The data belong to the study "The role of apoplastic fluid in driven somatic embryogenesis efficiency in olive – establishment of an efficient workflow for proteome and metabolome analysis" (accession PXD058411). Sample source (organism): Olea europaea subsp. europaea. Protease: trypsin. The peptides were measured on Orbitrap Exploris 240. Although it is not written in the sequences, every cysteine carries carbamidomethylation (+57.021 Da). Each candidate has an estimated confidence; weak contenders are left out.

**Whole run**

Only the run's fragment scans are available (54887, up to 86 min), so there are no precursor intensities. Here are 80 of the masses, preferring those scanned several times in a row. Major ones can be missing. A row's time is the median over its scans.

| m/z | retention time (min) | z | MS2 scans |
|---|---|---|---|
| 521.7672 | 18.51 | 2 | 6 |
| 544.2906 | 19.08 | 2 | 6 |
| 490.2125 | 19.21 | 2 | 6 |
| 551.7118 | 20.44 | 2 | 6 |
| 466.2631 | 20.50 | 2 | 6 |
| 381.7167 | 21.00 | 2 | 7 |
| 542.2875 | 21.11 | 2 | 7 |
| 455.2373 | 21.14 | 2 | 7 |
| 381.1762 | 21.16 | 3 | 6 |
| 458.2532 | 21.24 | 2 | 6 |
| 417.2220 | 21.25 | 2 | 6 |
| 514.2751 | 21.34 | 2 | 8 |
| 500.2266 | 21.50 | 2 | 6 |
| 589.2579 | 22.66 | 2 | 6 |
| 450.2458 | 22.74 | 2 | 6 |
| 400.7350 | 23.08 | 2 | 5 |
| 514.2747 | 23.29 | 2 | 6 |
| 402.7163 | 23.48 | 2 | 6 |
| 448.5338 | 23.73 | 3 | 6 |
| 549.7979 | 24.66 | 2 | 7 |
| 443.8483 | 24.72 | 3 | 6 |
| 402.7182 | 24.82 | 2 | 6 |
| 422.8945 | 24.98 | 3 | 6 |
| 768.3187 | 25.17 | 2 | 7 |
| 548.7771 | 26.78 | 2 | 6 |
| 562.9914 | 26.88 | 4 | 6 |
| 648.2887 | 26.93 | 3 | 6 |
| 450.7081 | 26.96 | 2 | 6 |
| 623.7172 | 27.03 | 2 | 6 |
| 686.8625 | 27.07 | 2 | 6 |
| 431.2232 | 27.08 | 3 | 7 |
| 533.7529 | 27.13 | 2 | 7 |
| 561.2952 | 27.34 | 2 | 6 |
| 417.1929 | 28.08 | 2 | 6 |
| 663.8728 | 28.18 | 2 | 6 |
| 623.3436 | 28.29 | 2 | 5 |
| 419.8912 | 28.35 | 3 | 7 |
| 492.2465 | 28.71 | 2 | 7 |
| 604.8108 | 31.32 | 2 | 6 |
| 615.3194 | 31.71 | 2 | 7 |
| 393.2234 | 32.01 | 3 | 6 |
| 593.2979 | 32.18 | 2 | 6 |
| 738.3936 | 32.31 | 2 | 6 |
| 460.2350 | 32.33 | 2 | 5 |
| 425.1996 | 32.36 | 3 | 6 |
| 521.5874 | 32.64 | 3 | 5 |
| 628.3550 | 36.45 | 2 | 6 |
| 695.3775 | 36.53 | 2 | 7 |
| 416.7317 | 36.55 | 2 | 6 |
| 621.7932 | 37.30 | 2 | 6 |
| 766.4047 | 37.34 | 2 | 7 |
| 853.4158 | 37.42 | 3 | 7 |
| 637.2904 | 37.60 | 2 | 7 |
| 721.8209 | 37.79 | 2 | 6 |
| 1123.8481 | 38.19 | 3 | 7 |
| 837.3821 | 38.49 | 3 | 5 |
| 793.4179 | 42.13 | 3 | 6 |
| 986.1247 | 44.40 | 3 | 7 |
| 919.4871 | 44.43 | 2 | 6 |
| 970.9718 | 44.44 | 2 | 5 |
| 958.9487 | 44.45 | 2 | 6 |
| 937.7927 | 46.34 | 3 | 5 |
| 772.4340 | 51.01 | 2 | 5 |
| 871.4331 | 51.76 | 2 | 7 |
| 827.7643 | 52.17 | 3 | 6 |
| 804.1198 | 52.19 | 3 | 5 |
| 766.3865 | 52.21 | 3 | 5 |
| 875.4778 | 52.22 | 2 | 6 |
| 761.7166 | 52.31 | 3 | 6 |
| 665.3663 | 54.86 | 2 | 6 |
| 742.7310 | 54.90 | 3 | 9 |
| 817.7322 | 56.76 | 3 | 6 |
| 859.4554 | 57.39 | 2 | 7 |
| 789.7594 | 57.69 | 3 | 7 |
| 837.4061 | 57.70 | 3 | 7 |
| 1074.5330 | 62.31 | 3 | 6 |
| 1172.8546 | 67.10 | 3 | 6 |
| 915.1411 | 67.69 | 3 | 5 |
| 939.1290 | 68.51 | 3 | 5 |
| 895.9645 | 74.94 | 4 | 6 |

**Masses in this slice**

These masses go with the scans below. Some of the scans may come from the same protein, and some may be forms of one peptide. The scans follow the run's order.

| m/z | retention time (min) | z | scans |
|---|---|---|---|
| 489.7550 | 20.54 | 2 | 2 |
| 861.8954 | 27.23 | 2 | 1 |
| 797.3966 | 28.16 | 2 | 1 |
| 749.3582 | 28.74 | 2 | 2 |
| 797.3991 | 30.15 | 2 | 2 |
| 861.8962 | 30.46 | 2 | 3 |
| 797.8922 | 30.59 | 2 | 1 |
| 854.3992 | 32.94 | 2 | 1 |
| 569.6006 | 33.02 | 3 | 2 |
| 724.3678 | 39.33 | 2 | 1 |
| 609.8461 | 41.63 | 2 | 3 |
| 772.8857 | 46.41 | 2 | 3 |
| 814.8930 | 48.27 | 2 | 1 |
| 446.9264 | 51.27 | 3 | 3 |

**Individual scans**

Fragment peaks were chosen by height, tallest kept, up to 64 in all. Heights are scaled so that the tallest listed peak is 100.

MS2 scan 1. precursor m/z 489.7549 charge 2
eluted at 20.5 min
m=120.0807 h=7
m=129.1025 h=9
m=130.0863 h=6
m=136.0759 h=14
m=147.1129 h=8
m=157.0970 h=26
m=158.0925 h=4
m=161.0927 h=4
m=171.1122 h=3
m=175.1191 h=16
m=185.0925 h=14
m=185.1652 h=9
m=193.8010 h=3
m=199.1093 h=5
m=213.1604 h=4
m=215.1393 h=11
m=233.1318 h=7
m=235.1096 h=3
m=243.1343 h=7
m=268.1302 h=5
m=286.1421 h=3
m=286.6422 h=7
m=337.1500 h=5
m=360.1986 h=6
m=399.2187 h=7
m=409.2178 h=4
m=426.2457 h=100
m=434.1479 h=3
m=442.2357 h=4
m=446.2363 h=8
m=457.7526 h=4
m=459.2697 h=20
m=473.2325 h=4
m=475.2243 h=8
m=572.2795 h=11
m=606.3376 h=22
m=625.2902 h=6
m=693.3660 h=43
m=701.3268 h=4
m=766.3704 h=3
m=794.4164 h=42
Best candidate: SPTSFGQVR
Est. probability: 0.99
From: Dirigent protein (OLEA9_A112135, A0A8S0TCX9)
Fragment ions: y1 at 175.1191, y4 at 459.2697, y5 at 606.3376, y6 at 693.3660, y7 at 794.4164, y8++ at 446.2363, b2 at 185.0925, b3 at 286.1421, y1-NH3 at 158.0925, y4-NH3 at 442.2357, b3-H2O at 268.1302, a2 at 157.0970, internal-PT-CO at 171.1122, internal-PT at 199.1093, internal-SF at 235.1096, imm. F at 120.0807

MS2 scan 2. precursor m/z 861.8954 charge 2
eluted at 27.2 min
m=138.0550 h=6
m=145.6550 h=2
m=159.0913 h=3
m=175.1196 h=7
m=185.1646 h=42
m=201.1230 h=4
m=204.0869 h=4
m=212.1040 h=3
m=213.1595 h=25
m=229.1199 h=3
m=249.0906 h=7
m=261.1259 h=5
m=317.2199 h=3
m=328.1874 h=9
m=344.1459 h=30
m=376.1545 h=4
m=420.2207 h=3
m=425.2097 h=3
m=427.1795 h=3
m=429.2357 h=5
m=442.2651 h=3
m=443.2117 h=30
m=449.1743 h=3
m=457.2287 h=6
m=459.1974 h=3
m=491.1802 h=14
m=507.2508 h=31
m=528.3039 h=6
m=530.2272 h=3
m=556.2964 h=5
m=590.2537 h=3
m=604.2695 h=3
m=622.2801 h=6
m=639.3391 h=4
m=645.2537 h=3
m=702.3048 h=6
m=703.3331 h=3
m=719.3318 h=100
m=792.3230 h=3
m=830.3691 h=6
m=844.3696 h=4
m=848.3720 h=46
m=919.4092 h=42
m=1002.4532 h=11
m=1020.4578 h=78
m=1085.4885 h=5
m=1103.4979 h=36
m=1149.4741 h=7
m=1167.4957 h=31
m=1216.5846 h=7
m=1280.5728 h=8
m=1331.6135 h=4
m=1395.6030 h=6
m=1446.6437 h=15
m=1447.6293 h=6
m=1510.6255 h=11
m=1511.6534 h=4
Best candidate: VIDDLM[Oxidation]TAEPDSSSAR
Est. probability: 0.99
From: Dirigent protein (OLEA9_A112135, A0A8S0TCX9)
Fragment ions: y1 at 175.1196, y4 at 420.2207, y5 at 507.2508, y6 at 622.2801, y7 at 719.3318, y8 at 848.3720, y9 at 919.4092, y10 at 1020.4578, y11 at 1167.4957, y12 at 1280.5728, y13 at 1395.6030, y14 at 1510.6255, b2 at 213.1595, b3 at 328.1874, b4 at 443.2117, b5 at 556.2964, b6 at 703.3331, y6-H2O at 604.2695, y7-NH3 at 702.3048, y8-H2O at 830.3691, y10-H2O at 1002.4532, y11-CH4SO at 1103.4979, y11-H2O at 1149.4741, y12-CH4SO at 1216.5846, y13-CH4SO at 1331.6135, a2 at 185.1646, a5 at 528.3039, internal-ID-CO at 201.1230, internal-ID at 229.1199, internal-M[Oxidation]T at 249.0906, internal-LM[Oxidation] at 261.1259, internal-IDD at 344.1459, internal-DLM[Oxidation] at 376.1545, internal-IDDL at 457.2287, internal-DDLM[Oxidation] at 491.1802

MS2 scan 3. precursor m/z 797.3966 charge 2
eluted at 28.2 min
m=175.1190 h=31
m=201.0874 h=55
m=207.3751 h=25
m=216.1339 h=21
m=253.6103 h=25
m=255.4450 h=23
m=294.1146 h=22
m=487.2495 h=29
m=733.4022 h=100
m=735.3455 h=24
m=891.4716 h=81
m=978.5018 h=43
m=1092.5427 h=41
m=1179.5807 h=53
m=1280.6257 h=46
Best candidate: AEITSNSPTSFGQVR
Est. probability: 0.99
From: Dirigent protein (OLEA9_A112135, A0A8S0TCX9)
Fragment ions: y1 at 175.1190, y8 at 891.4716, y9 at 978.5018, y10 at 1092.5427, y11 at 1179.5807, y12 at 1280.6257, b2 at 201.0874

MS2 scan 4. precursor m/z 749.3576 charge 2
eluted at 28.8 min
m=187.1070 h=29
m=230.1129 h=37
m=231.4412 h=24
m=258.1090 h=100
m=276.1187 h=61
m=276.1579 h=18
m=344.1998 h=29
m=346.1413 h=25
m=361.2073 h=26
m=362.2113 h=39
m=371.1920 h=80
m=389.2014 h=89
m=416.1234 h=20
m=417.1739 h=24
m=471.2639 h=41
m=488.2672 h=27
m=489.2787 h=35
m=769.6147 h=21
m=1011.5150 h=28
Best candidate: unidentified

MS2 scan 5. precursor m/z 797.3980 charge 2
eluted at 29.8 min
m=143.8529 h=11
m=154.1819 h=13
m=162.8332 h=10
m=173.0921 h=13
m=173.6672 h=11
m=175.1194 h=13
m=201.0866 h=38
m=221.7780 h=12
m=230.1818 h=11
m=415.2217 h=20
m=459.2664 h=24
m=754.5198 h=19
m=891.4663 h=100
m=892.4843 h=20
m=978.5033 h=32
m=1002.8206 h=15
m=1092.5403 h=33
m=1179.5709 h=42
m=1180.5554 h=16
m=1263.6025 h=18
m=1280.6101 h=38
Same precursor as scan 3, but 2 min later. The peaks in common include that scan's b2, y1, y8, y9, y10, y11 and y12.
Best candidate: AEITSNSPTSFGQVR
Est. probability: 0.99
From: Dirigent protein (OLEA9_A112135, A0A8S0TCX9)
Fragment ions: y1 at 175.1194, y4 at 459.2664, y8 at 891.4663, y9 at 978.5033, y10 at 1092.5403, y11 at 1179.5709, y12 at 1280.6101, b2 at 201.0866, b4 at 415.2217, y12-NH3 at 1263.6025, a2 at 173.0921

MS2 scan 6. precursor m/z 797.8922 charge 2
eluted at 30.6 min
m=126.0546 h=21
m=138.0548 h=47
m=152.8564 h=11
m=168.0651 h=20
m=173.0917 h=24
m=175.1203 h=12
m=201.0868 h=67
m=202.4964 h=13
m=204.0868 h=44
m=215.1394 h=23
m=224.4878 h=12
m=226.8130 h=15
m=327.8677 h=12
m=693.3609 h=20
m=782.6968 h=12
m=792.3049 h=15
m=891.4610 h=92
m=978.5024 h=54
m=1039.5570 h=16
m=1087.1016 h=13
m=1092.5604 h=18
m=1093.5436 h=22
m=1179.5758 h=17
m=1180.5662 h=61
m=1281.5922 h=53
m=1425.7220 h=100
Compared with scan 5, the neutral mass is about 0.99 Da heavier. Recurring here: scan 5's b2, y1, y8 and y9. Moved by the same mass: that scan's y10 to 1093.5436, y11 to 1180.5662, y12 to 1281.5922.
Best candidate: AEITSN[Deamidated]SPTSFGQVR
Est. probability: 0.95
From: Dirigent protein (OLEA9_A112135, A0A8S0TCX9)
Fragment ions: y1 at 175.1203, y6 at 693.3609, y8 at 891.4610, y9 at 978.5024, y10 at 1093.5436, y11 at 1180.5662, y12 at 1281.5922, b2 at 201.0868, a2 at 173.0917, internal-IT at 215.1394

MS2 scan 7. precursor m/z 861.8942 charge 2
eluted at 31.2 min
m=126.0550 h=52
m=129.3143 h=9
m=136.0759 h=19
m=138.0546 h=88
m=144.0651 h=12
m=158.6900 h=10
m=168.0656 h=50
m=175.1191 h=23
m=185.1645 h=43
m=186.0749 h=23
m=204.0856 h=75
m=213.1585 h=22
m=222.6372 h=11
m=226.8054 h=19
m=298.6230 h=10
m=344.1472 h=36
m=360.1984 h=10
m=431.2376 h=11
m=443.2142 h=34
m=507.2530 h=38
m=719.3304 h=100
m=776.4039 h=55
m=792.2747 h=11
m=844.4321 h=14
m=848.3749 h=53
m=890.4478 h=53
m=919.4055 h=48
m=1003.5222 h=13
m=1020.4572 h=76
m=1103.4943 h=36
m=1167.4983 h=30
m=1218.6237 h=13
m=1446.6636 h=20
Same precursor as scan 2, but 4 min later. The peaks in common include that scan's b4, y1, y5, y7, y8, y9, y10 and y11.
Best candidate: VIDDLM[Oxidation]TAEPDSSSAR
Est. probability: 0.99
From: Dirigent protein (OLEA9_A112135, A0A8S0TCX9)
Fragment ions: y1 at 175.1191, y5 at 507.2530, y7 at 719.3304, y8 at 848.3749, y9 at 919.4055, y10 at 1020.4572, y11 at 1167.4983, b2 at 213.1585, b4 at 443.2142, y11-CH4SO at 1103.4943, a2 at 185.1645, internal-IDD at 344.1472

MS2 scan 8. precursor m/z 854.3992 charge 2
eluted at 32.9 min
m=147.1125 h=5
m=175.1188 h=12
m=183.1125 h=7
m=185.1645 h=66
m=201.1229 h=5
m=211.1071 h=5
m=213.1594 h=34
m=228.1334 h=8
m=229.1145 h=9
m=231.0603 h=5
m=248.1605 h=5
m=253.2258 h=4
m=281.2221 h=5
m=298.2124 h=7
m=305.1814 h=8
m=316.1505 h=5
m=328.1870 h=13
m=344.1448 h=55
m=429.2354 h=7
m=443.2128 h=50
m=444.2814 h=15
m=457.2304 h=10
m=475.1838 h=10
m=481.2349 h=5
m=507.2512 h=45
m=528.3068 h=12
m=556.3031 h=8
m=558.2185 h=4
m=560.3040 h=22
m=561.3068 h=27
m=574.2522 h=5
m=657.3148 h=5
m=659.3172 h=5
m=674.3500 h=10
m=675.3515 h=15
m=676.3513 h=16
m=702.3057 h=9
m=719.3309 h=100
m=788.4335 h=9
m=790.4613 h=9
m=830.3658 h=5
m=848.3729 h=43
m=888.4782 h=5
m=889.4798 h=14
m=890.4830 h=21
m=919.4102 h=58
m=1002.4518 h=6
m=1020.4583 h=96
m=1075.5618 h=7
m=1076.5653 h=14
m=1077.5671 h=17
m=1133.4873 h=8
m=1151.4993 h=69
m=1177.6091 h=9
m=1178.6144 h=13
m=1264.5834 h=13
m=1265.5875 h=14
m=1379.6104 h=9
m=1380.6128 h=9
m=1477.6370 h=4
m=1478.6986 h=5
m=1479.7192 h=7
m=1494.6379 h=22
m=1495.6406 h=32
Best candidate: VIDDLMTAEPDSSSAR picked at isotope +1
Est. probability: 0.99
From: Dirigent protein (OLEA9_A112135, A0A8S0TCX9)
Fragment ions: y1 at 175.1188, y5 at 507.2512, y7 at 719.3309, y8 at 848.3729, y9 at 919.4102, y10 at 1020.4583, y11 at 1151.4993, y12 at 1264.5834, y13 at 1379.6104, y14 at 1494.6379, b2 at 213.1594, b3 at 328.1870, b4 at 443.2128, b5 at 556.3031, y7-NH3 at 702.3057, y8-H2O at 830.3658, y10-H2O at 1002.4518, y11-H2O at 1133.4873, a2 at 185.1645, internal-DD at 231.0603, internal-IDD at 344.1448, internal-IDDL at 457.2304, internal-DDLM at 475.1838, y12 13C at 1265.5875, y13 13C at 1380.6128, y14 13C at 1495.6406

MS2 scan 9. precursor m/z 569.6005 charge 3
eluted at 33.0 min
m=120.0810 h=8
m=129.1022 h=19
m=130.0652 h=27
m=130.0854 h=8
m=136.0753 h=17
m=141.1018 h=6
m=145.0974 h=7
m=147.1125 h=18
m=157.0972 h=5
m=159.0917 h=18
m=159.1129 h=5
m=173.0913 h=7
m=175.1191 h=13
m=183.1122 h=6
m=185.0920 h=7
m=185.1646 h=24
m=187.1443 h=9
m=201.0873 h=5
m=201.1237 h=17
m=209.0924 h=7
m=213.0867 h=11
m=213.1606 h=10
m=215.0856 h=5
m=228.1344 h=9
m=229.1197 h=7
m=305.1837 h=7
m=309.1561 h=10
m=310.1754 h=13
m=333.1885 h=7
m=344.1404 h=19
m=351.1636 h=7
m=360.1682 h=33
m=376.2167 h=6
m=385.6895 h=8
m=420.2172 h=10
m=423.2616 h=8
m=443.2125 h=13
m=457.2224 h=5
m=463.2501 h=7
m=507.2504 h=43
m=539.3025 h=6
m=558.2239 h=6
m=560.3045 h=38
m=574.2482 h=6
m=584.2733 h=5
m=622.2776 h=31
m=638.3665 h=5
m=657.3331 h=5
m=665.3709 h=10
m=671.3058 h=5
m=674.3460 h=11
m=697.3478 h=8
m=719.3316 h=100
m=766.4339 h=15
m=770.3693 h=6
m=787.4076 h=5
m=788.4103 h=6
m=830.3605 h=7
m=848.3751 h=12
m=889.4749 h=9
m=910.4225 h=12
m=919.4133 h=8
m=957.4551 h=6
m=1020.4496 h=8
Against scan 7, this peptide measures about 15.99 Da lighter. Shared peaks include that scan's b2, b4, y1, y5, y7, y8, y9 and y10.
Best candidate: VIDDLMTAEPDSSSAR
Est. probability: 0.99
From: Dirigent protein (OLEA9_A112135, A0A8S0TCX9)
Fragment ions: y1 at 175.1191, y3 at 333.1885, y4 at 420.2172, y5 at 507.2504, y6 at 622.2776, y7 at 719.3316, y7++ at 360.1682, y8 at 848.3751, y9 at 919.4133, y10 at 1020.4496, b2 at 213.1606, b4 at 443.2125, y7-H2O++ at 351.1636, y8-H2O at 830.3605, b3-H2O at 310.1754, b7-H2O at 770.3693, a2 at 185.1646, internal-TA-CO at 145.0974, internal-TA at 173.0913, internal-PD-CO at 185.0920, internal-AE at 201.0873, internal-ID-CO at 201.1237, internal-PD at 213.0867, internal-ID at 229.1197

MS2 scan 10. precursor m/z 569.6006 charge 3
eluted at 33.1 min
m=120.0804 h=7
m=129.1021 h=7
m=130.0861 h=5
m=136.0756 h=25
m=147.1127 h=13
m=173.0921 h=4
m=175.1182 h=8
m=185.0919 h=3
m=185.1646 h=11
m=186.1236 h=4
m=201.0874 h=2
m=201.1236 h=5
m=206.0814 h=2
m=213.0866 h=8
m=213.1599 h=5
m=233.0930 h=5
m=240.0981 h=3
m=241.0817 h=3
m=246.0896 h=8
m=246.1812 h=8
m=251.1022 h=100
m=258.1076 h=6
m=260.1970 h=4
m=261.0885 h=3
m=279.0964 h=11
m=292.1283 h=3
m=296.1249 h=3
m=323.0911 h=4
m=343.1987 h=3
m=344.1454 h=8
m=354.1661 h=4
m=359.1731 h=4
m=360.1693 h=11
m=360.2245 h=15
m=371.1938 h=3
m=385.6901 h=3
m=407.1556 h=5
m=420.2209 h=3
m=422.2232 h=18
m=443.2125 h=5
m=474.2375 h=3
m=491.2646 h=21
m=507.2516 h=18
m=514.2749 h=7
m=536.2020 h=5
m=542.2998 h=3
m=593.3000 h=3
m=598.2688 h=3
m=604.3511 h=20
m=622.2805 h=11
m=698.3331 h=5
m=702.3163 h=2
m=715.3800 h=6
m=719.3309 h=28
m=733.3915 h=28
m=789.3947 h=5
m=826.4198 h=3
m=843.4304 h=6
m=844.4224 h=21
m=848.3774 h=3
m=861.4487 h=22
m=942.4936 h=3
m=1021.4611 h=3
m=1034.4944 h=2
The same precursor as scan 9 and at about the same time. Shared peaks include that scan's b4, y1, y4, y5, y6, y7, y7++ and y8.
Best candidate: VIDDLMTAEPDSSSAR
Est. probability: 0.99
From: Dirigent protein (OLEA9_A112135, A0A8S0TCX9)
Fragment ions: y1 at 175.1182, y4 at 420.2209, y5 at 507.2516, y6 at 622.2805, y7 at 719.3309, y7++ at 360.1693, y8 at 848.3774, b2 at 213.1599, b4 at 443.2125, a2 at 185.1646

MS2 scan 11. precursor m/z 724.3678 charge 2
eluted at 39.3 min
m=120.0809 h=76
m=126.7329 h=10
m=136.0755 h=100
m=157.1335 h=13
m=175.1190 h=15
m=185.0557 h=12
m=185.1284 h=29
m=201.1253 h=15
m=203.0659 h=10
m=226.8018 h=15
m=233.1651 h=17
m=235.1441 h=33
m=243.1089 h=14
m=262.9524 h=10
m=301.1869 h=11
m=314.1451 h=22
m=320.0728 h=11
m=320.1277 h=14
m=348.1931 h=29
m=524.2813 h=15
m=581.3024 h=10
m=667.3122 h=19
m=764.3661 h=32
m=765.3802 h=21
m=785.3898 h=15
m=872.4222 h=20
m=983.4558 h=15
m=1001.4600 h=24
Best candidate: IAYVESGFGPIASH
Est. probability: 0.99
From: Dirigent protein (OLEA9_A112135, A0A8S0TCX9)
Fragment ions: y2 at 243.1089, y3 at 314.1451, y5 at 524.2813, y6 at 581.3024, y8 at 785.3898, y9 at 872.4222, y10 at 1001.4600, b2 at 185.1284, b3 at 348.1931, y10-H2O at 983.4558, a2 at 157.1335, imm. F at 120.0809, imm. Y at 136.0755

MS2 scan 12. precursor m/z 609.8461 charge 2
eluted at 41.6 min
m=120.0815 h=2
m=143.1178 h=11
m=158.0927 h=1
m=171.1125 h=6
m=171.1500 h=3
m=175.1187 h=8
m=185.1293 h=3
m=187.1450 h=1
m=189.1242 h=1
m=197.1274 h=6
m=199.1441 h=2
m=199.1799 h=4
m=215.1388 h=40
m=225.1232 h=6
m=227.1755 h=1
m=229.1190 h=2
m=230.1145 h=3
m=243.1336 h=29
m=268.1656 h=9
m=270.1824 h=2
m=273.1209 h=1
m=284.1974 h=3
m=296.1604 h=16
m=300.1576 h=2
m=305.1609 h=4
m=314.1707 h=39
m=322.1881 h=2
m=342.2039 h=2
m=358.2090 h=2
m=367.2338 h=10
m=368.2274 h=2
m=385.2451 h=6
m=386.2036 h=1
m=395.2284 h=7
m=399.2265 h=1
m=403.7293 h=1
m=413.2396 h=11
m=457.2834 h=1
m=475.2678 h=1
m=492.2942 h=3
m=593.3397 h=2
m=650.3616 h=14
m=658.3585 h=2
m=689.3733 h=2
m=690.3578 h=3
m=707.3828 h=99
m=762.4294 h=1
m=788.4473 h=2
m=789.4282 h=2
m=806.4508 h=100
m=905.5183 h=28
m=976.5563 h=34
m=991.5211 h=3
Best candidate: ELAVVGGTGIFR
Est. probability: 0.99
From: Dirigent protein (OLEA9_A112135, A0A8S0TCX9)
Fragment ions: y1 at 175.1187, y2 at 322.1881, y4 at 492.2942, y5 at 593.3397, y6 at 650.3616, y7 at 707.3828, y8 at 806.4508, y8++ at 403.7293, y9 at 905.5183, y10 at 976.5563, b2 at 243.1336, b3 at 314.1707, b4 at 413.2396, y1-NH3 at 158.0927, y2-NH3 at 305.1609, y4-NH3 at 475.2678, y7-H2O at 689.3733, y7-NH3 at 690.3578, y8-H2O at 788.4473, y8-NH3 at 789.4282, b2-H2O at 225.1232, b3-H2O at 296.1604, b4-H2O at 395.2284, a2 at 215.1388, a4 at 385.2451, internal-AV-CO at 143.1178, internal-AV at 171.1125, internal-VV-CO at 171.1500, internal-LA at 185.1293, internal-VV at 199.1441, internal-AVV at 270.1824, internal-GGTG at 273.1209, internal-LAV at 284.1974, imm. F at 120.0815

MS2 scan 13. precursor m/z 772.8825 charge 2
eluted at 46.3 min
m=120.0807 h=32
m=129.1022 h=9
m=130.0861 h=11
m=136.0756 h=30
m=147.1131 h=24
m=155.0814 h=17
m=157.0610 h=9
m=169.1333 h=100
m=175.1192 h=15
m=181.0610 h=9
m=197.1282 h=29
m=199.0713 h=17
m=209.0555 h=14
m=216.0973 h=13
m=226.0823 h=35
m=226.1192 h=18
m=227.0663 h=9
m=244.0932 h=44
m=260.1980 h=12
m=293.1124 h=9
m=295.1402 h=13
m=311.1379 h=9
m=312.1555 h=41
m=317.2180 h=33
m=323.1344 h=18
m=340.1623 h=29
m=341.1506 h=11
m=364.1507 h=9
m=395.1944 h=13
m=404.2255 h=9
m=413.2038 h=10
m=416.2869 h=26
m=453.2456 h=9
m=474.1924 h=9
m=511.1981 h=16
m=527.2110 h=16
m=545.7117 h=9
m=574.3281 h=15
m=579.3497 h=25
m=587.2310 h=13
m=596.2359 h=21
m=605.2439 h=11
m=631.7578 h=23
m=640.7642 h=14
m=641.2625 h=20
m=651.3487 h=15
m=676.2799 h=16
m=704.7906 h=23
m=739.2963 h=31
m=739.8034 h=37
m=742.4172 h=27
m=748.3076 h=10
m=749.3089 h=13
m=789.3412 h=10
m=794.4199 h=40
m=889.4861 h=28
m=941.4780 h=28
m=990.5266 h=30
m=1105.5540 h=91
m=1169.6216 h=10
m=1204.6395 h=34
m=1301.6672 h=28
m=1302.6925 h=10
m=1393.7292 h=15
Best candidate: ENPVDTFYYVGIK
Est. probability: 0.99
From: Aspartyl protease family 2-like (OLEA9_A083971, A0A8S0U6J1)
Fragment ions: y1 at 147.1131, y2 at 260.1980, y3 at 317.2180, y4 at 416.2869, y5 at 579.3497, y6 at 742.4172, y7 at 889.4861, y8 at 990.5266, y9 at 1105.5540, y10 at 1204.6395, y11 at 1301.6672, y11++ at 651.3487, b2 at 244.0932, b3 at 341.1506, y1-H2O at 129.1022, y1-NH3 at 130.0861, b2-H2O at 226.0823, b2-NH3 at 227.0663, b3-H2O at 323.1344, a2 at 216.0973, internal-PV-CO at 169.1333, internal-PV at 197.1282, internal-FY at 311.1379, internal-PVD at 312.1555, internal-DTF at 364.1507, internal-PVDT at 413.2038, internal-DTFY at 527.2110, imm. F at 120.0807, imm. Y at 136.0756
Further peaks fit a co-eluting peptide: DEDGHGTHTASTAAGSVVPGANLFGYAVGTAR (4+, m/z 772.37): y1 at 175.1192, y4 at 404.2255, y6 at 574.3281, y8 at 794.4199, y14 at 1393.7292

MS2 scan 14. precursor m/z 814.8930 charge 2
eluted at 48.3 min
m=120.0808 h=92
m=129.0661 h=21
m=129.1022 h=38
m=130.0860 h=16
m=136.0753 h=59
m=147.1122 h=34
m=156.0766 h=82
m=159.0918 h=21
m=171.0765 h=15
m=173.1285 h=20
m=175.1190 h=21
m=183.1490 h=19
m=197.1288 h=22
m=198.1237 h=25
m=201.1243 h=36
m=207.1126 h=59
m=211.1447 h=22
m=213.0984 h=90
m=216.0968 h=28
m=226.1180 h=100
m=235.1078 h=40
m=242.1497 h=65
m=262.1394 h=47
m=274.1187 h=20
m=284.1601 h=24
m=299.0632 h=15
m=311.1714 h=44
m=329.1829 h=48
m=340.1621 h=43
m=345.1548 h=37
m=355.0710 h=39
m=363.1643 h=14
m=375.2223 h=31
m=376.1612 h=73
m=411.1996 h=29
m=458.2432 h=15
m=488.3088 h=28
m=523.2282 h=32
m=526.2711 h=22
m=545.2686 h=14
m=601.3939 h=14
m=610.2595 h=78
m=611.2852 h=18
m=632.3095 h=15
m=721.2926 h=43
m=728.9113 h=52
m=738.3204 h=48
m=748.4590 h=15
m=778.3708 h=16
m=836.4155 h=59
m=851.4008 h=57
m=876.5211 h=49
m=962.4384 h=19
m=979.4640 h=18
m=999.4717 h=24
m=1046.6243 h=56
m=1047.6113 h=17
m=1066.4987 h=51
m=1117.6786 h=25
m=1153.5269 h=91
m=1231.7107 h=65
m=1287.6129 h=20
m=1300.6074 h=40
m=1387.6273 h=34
Best candidate: GALSFSSQLQSFYGH
Est. probability: 0.99
From: Aspartyl protease family 2-like (OLEA9_A083971, A0A8S0U6J1)
Fragment ions: y1 at 156.0766, y2 at 213.0984, y3 at 376.1612, y4 at 523.2282, y5 at 610.2595, y6 at 738.3204, y7 at 851.4008, y8 at 979.4640, y9 at 1066.4987, y10 at 1153.5269, y11 at 1300.6074, y12 at 1387.6273, b2 at 129.0661, b3 at 242.1497, b4 at 329.1829, b8 at 778.3708, y6-NH3 at 721.2926, y8-NH3 at 962.4384, b4-H2O at 311.1714, b5-H2O at 458.2432, b6-H2O at 545.2686, b7-H2O at 632.3095, internal-LS-CO at 173.1285, internal-LS at 201.1243, internal-SF-CO at 207.1126, internal-SQ at 216.0968, internal-SF at 235.1078, internal-QSF-H2O at 345.1548, internal-QSF at 363.1643, imm. F at 120.0808, imm. Y at 136.0753

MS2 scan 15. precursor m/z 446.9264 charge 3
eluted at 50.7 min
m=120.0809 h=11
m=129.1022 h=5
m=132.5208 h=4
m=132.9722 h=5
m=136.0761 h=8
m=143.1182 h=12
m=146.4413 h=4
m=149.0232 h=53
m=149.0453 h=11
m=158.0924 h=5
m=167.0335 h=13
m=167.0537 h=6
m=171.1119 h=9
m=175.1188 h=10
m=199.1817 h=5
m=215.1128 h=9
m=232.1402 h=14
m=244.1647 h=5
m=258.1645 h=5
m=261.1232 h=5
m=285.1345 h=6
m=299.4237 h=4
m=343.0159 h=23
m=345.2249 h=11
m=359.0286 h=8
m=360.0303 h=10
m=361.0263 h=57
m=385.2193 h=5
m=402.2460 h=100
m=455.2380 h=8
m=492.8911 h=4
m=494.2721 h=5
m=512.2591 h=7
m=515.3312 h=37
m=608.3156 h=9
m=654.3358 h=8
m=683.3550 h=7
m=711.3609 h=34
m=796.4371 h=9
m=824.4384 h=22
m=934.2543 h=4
Best candidate: GLFHGAAGLLGLGR
Est. probability: 0.99
From: Aspartyl protease family 2-like (OLEA9_A083971, A0A8S0U6J1)
Fragment ions: y1 at 175.1188, y2 at 232.1402, y3 at 345.2249, y4 at 402.2460, y5 at 515.3312, y5++ at 258.1645, b2 at 171.1119, b4 at 455.2380, b5 at 512.2591, b7 at 654.3358, b8 at 711.3609, b9 at 824.4384, y1-NH3 at 158.0924, y2-NH3 at 215.1128, y4-NH3 at 385.2193, a2 at 143.1182, internal-FH at 285.1345, imm. F at 120.0809

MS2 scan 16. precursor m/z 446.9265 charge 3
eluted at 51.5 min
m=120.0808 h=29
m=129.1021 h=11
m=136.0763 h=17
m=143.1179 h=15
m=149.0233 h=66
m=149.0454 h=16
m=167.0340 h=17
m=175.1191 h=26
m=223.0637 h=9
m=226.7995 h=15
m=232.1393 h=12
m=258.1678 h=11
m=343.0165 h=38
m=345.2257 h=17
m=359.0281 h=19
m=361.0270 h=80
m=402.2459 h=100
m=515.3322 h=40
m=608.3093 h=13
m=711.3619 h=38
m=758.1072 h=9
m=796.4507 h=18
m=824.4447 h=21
Same precursor as scan 15. Shared peaks include that scan's b8, b9, y1, y2, y3, y4, y5 and y5++.
Best candidate: GLFHGAAGLLGLGR
Est. probability: 0.90
From: Aspartyl protease family 2-like (OLEA9_A083971, A0A8S0U6J1)
Fragment ions: y1 at 175.1191, y2 at 232.1393, y3 at 345.2257, y4 at 402.2459, y5 at 515.3322, y5++ at 258.1678, b8 at 711.3619, b9 at 824.4447, a2 at 143.1179, a9 at 796.4507, imm. F at 120.0808

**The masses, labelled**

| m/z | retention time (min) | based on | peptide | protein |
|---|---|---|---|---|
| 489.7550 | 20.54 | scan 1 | SPTSFGQVR | Dirigent protein (A0A8S0TCX9) |
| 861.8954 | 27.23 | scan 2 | VIDDLM[Oxidation]TAEPDSSSAR | Dirigent protein (A0A8S0TCX9) |
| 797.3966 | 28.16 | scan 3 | AEITSNSPTSFGQVR | Dirigent protein (A0A8S0TCX9) |
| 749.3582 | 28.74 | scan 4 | unassigned | - |
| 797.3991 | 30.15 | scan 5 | AEITSNSPTSFGQVR | Dirigent protein (A0A8S0TCX9) |
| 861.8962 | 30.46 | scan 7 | VIDDLM[Oxidation]TAEPDSSSAR | Dirigent protein (A0A8S0TCX9) |
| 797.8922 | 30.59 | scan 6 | AEITSN[Deamidated]SPTSFGQVR | Dirigent protein (A0A8S0TCX9) |
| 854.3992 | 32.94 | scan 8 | VIDDLMTAEPDSSSAR picked at isotope +1 | Dirigent protein (A0A8S0TCX9) |
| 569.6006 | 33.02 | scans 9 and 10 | VIDDLMTAEPDSSSAR | Dirigent protein (A0A8S0TCX9) |
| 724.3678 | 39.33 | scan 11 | IAYVESGFGPIASH | Dirigent protein (A0A8S0TCX9) |
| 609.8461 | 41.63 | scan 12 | ELAVVGGTGIFR | Dirigent protein (A0A8S0TCX9) |
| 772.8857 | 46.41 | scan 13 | ENPVDTFYYVGIK | Aspartyl protease family 2-like (A0A8S0U6J1) |
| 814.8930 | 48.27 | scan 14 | GALSFSSQLQSFYGH | Aspartyl protease family 2-like (A0A8S0U6J1) |
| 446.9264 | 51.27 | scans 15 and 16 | GLFHGAAGLLGLGR | Aspartyl protease family 2-like (A0A8S0U6J1) |

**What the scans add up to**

- Scans 1, 2, 3, 5, 6, 7, 8, 9, 10, 11 and 12: 5 peptides of Dirigent protein (OLEA9_A112135, A0A8S0TCX9). These scans cover residues 68-98, 148-159 and 187-200 of its 200 residues.
- Scans 13, 14, 15 and 16: 3 peptides of Aspartyl protease family 2-like (OLEA9_A083971, A0A8S0U6J1). These scans cover residues 311-339 and 382-394 of its 547 residues.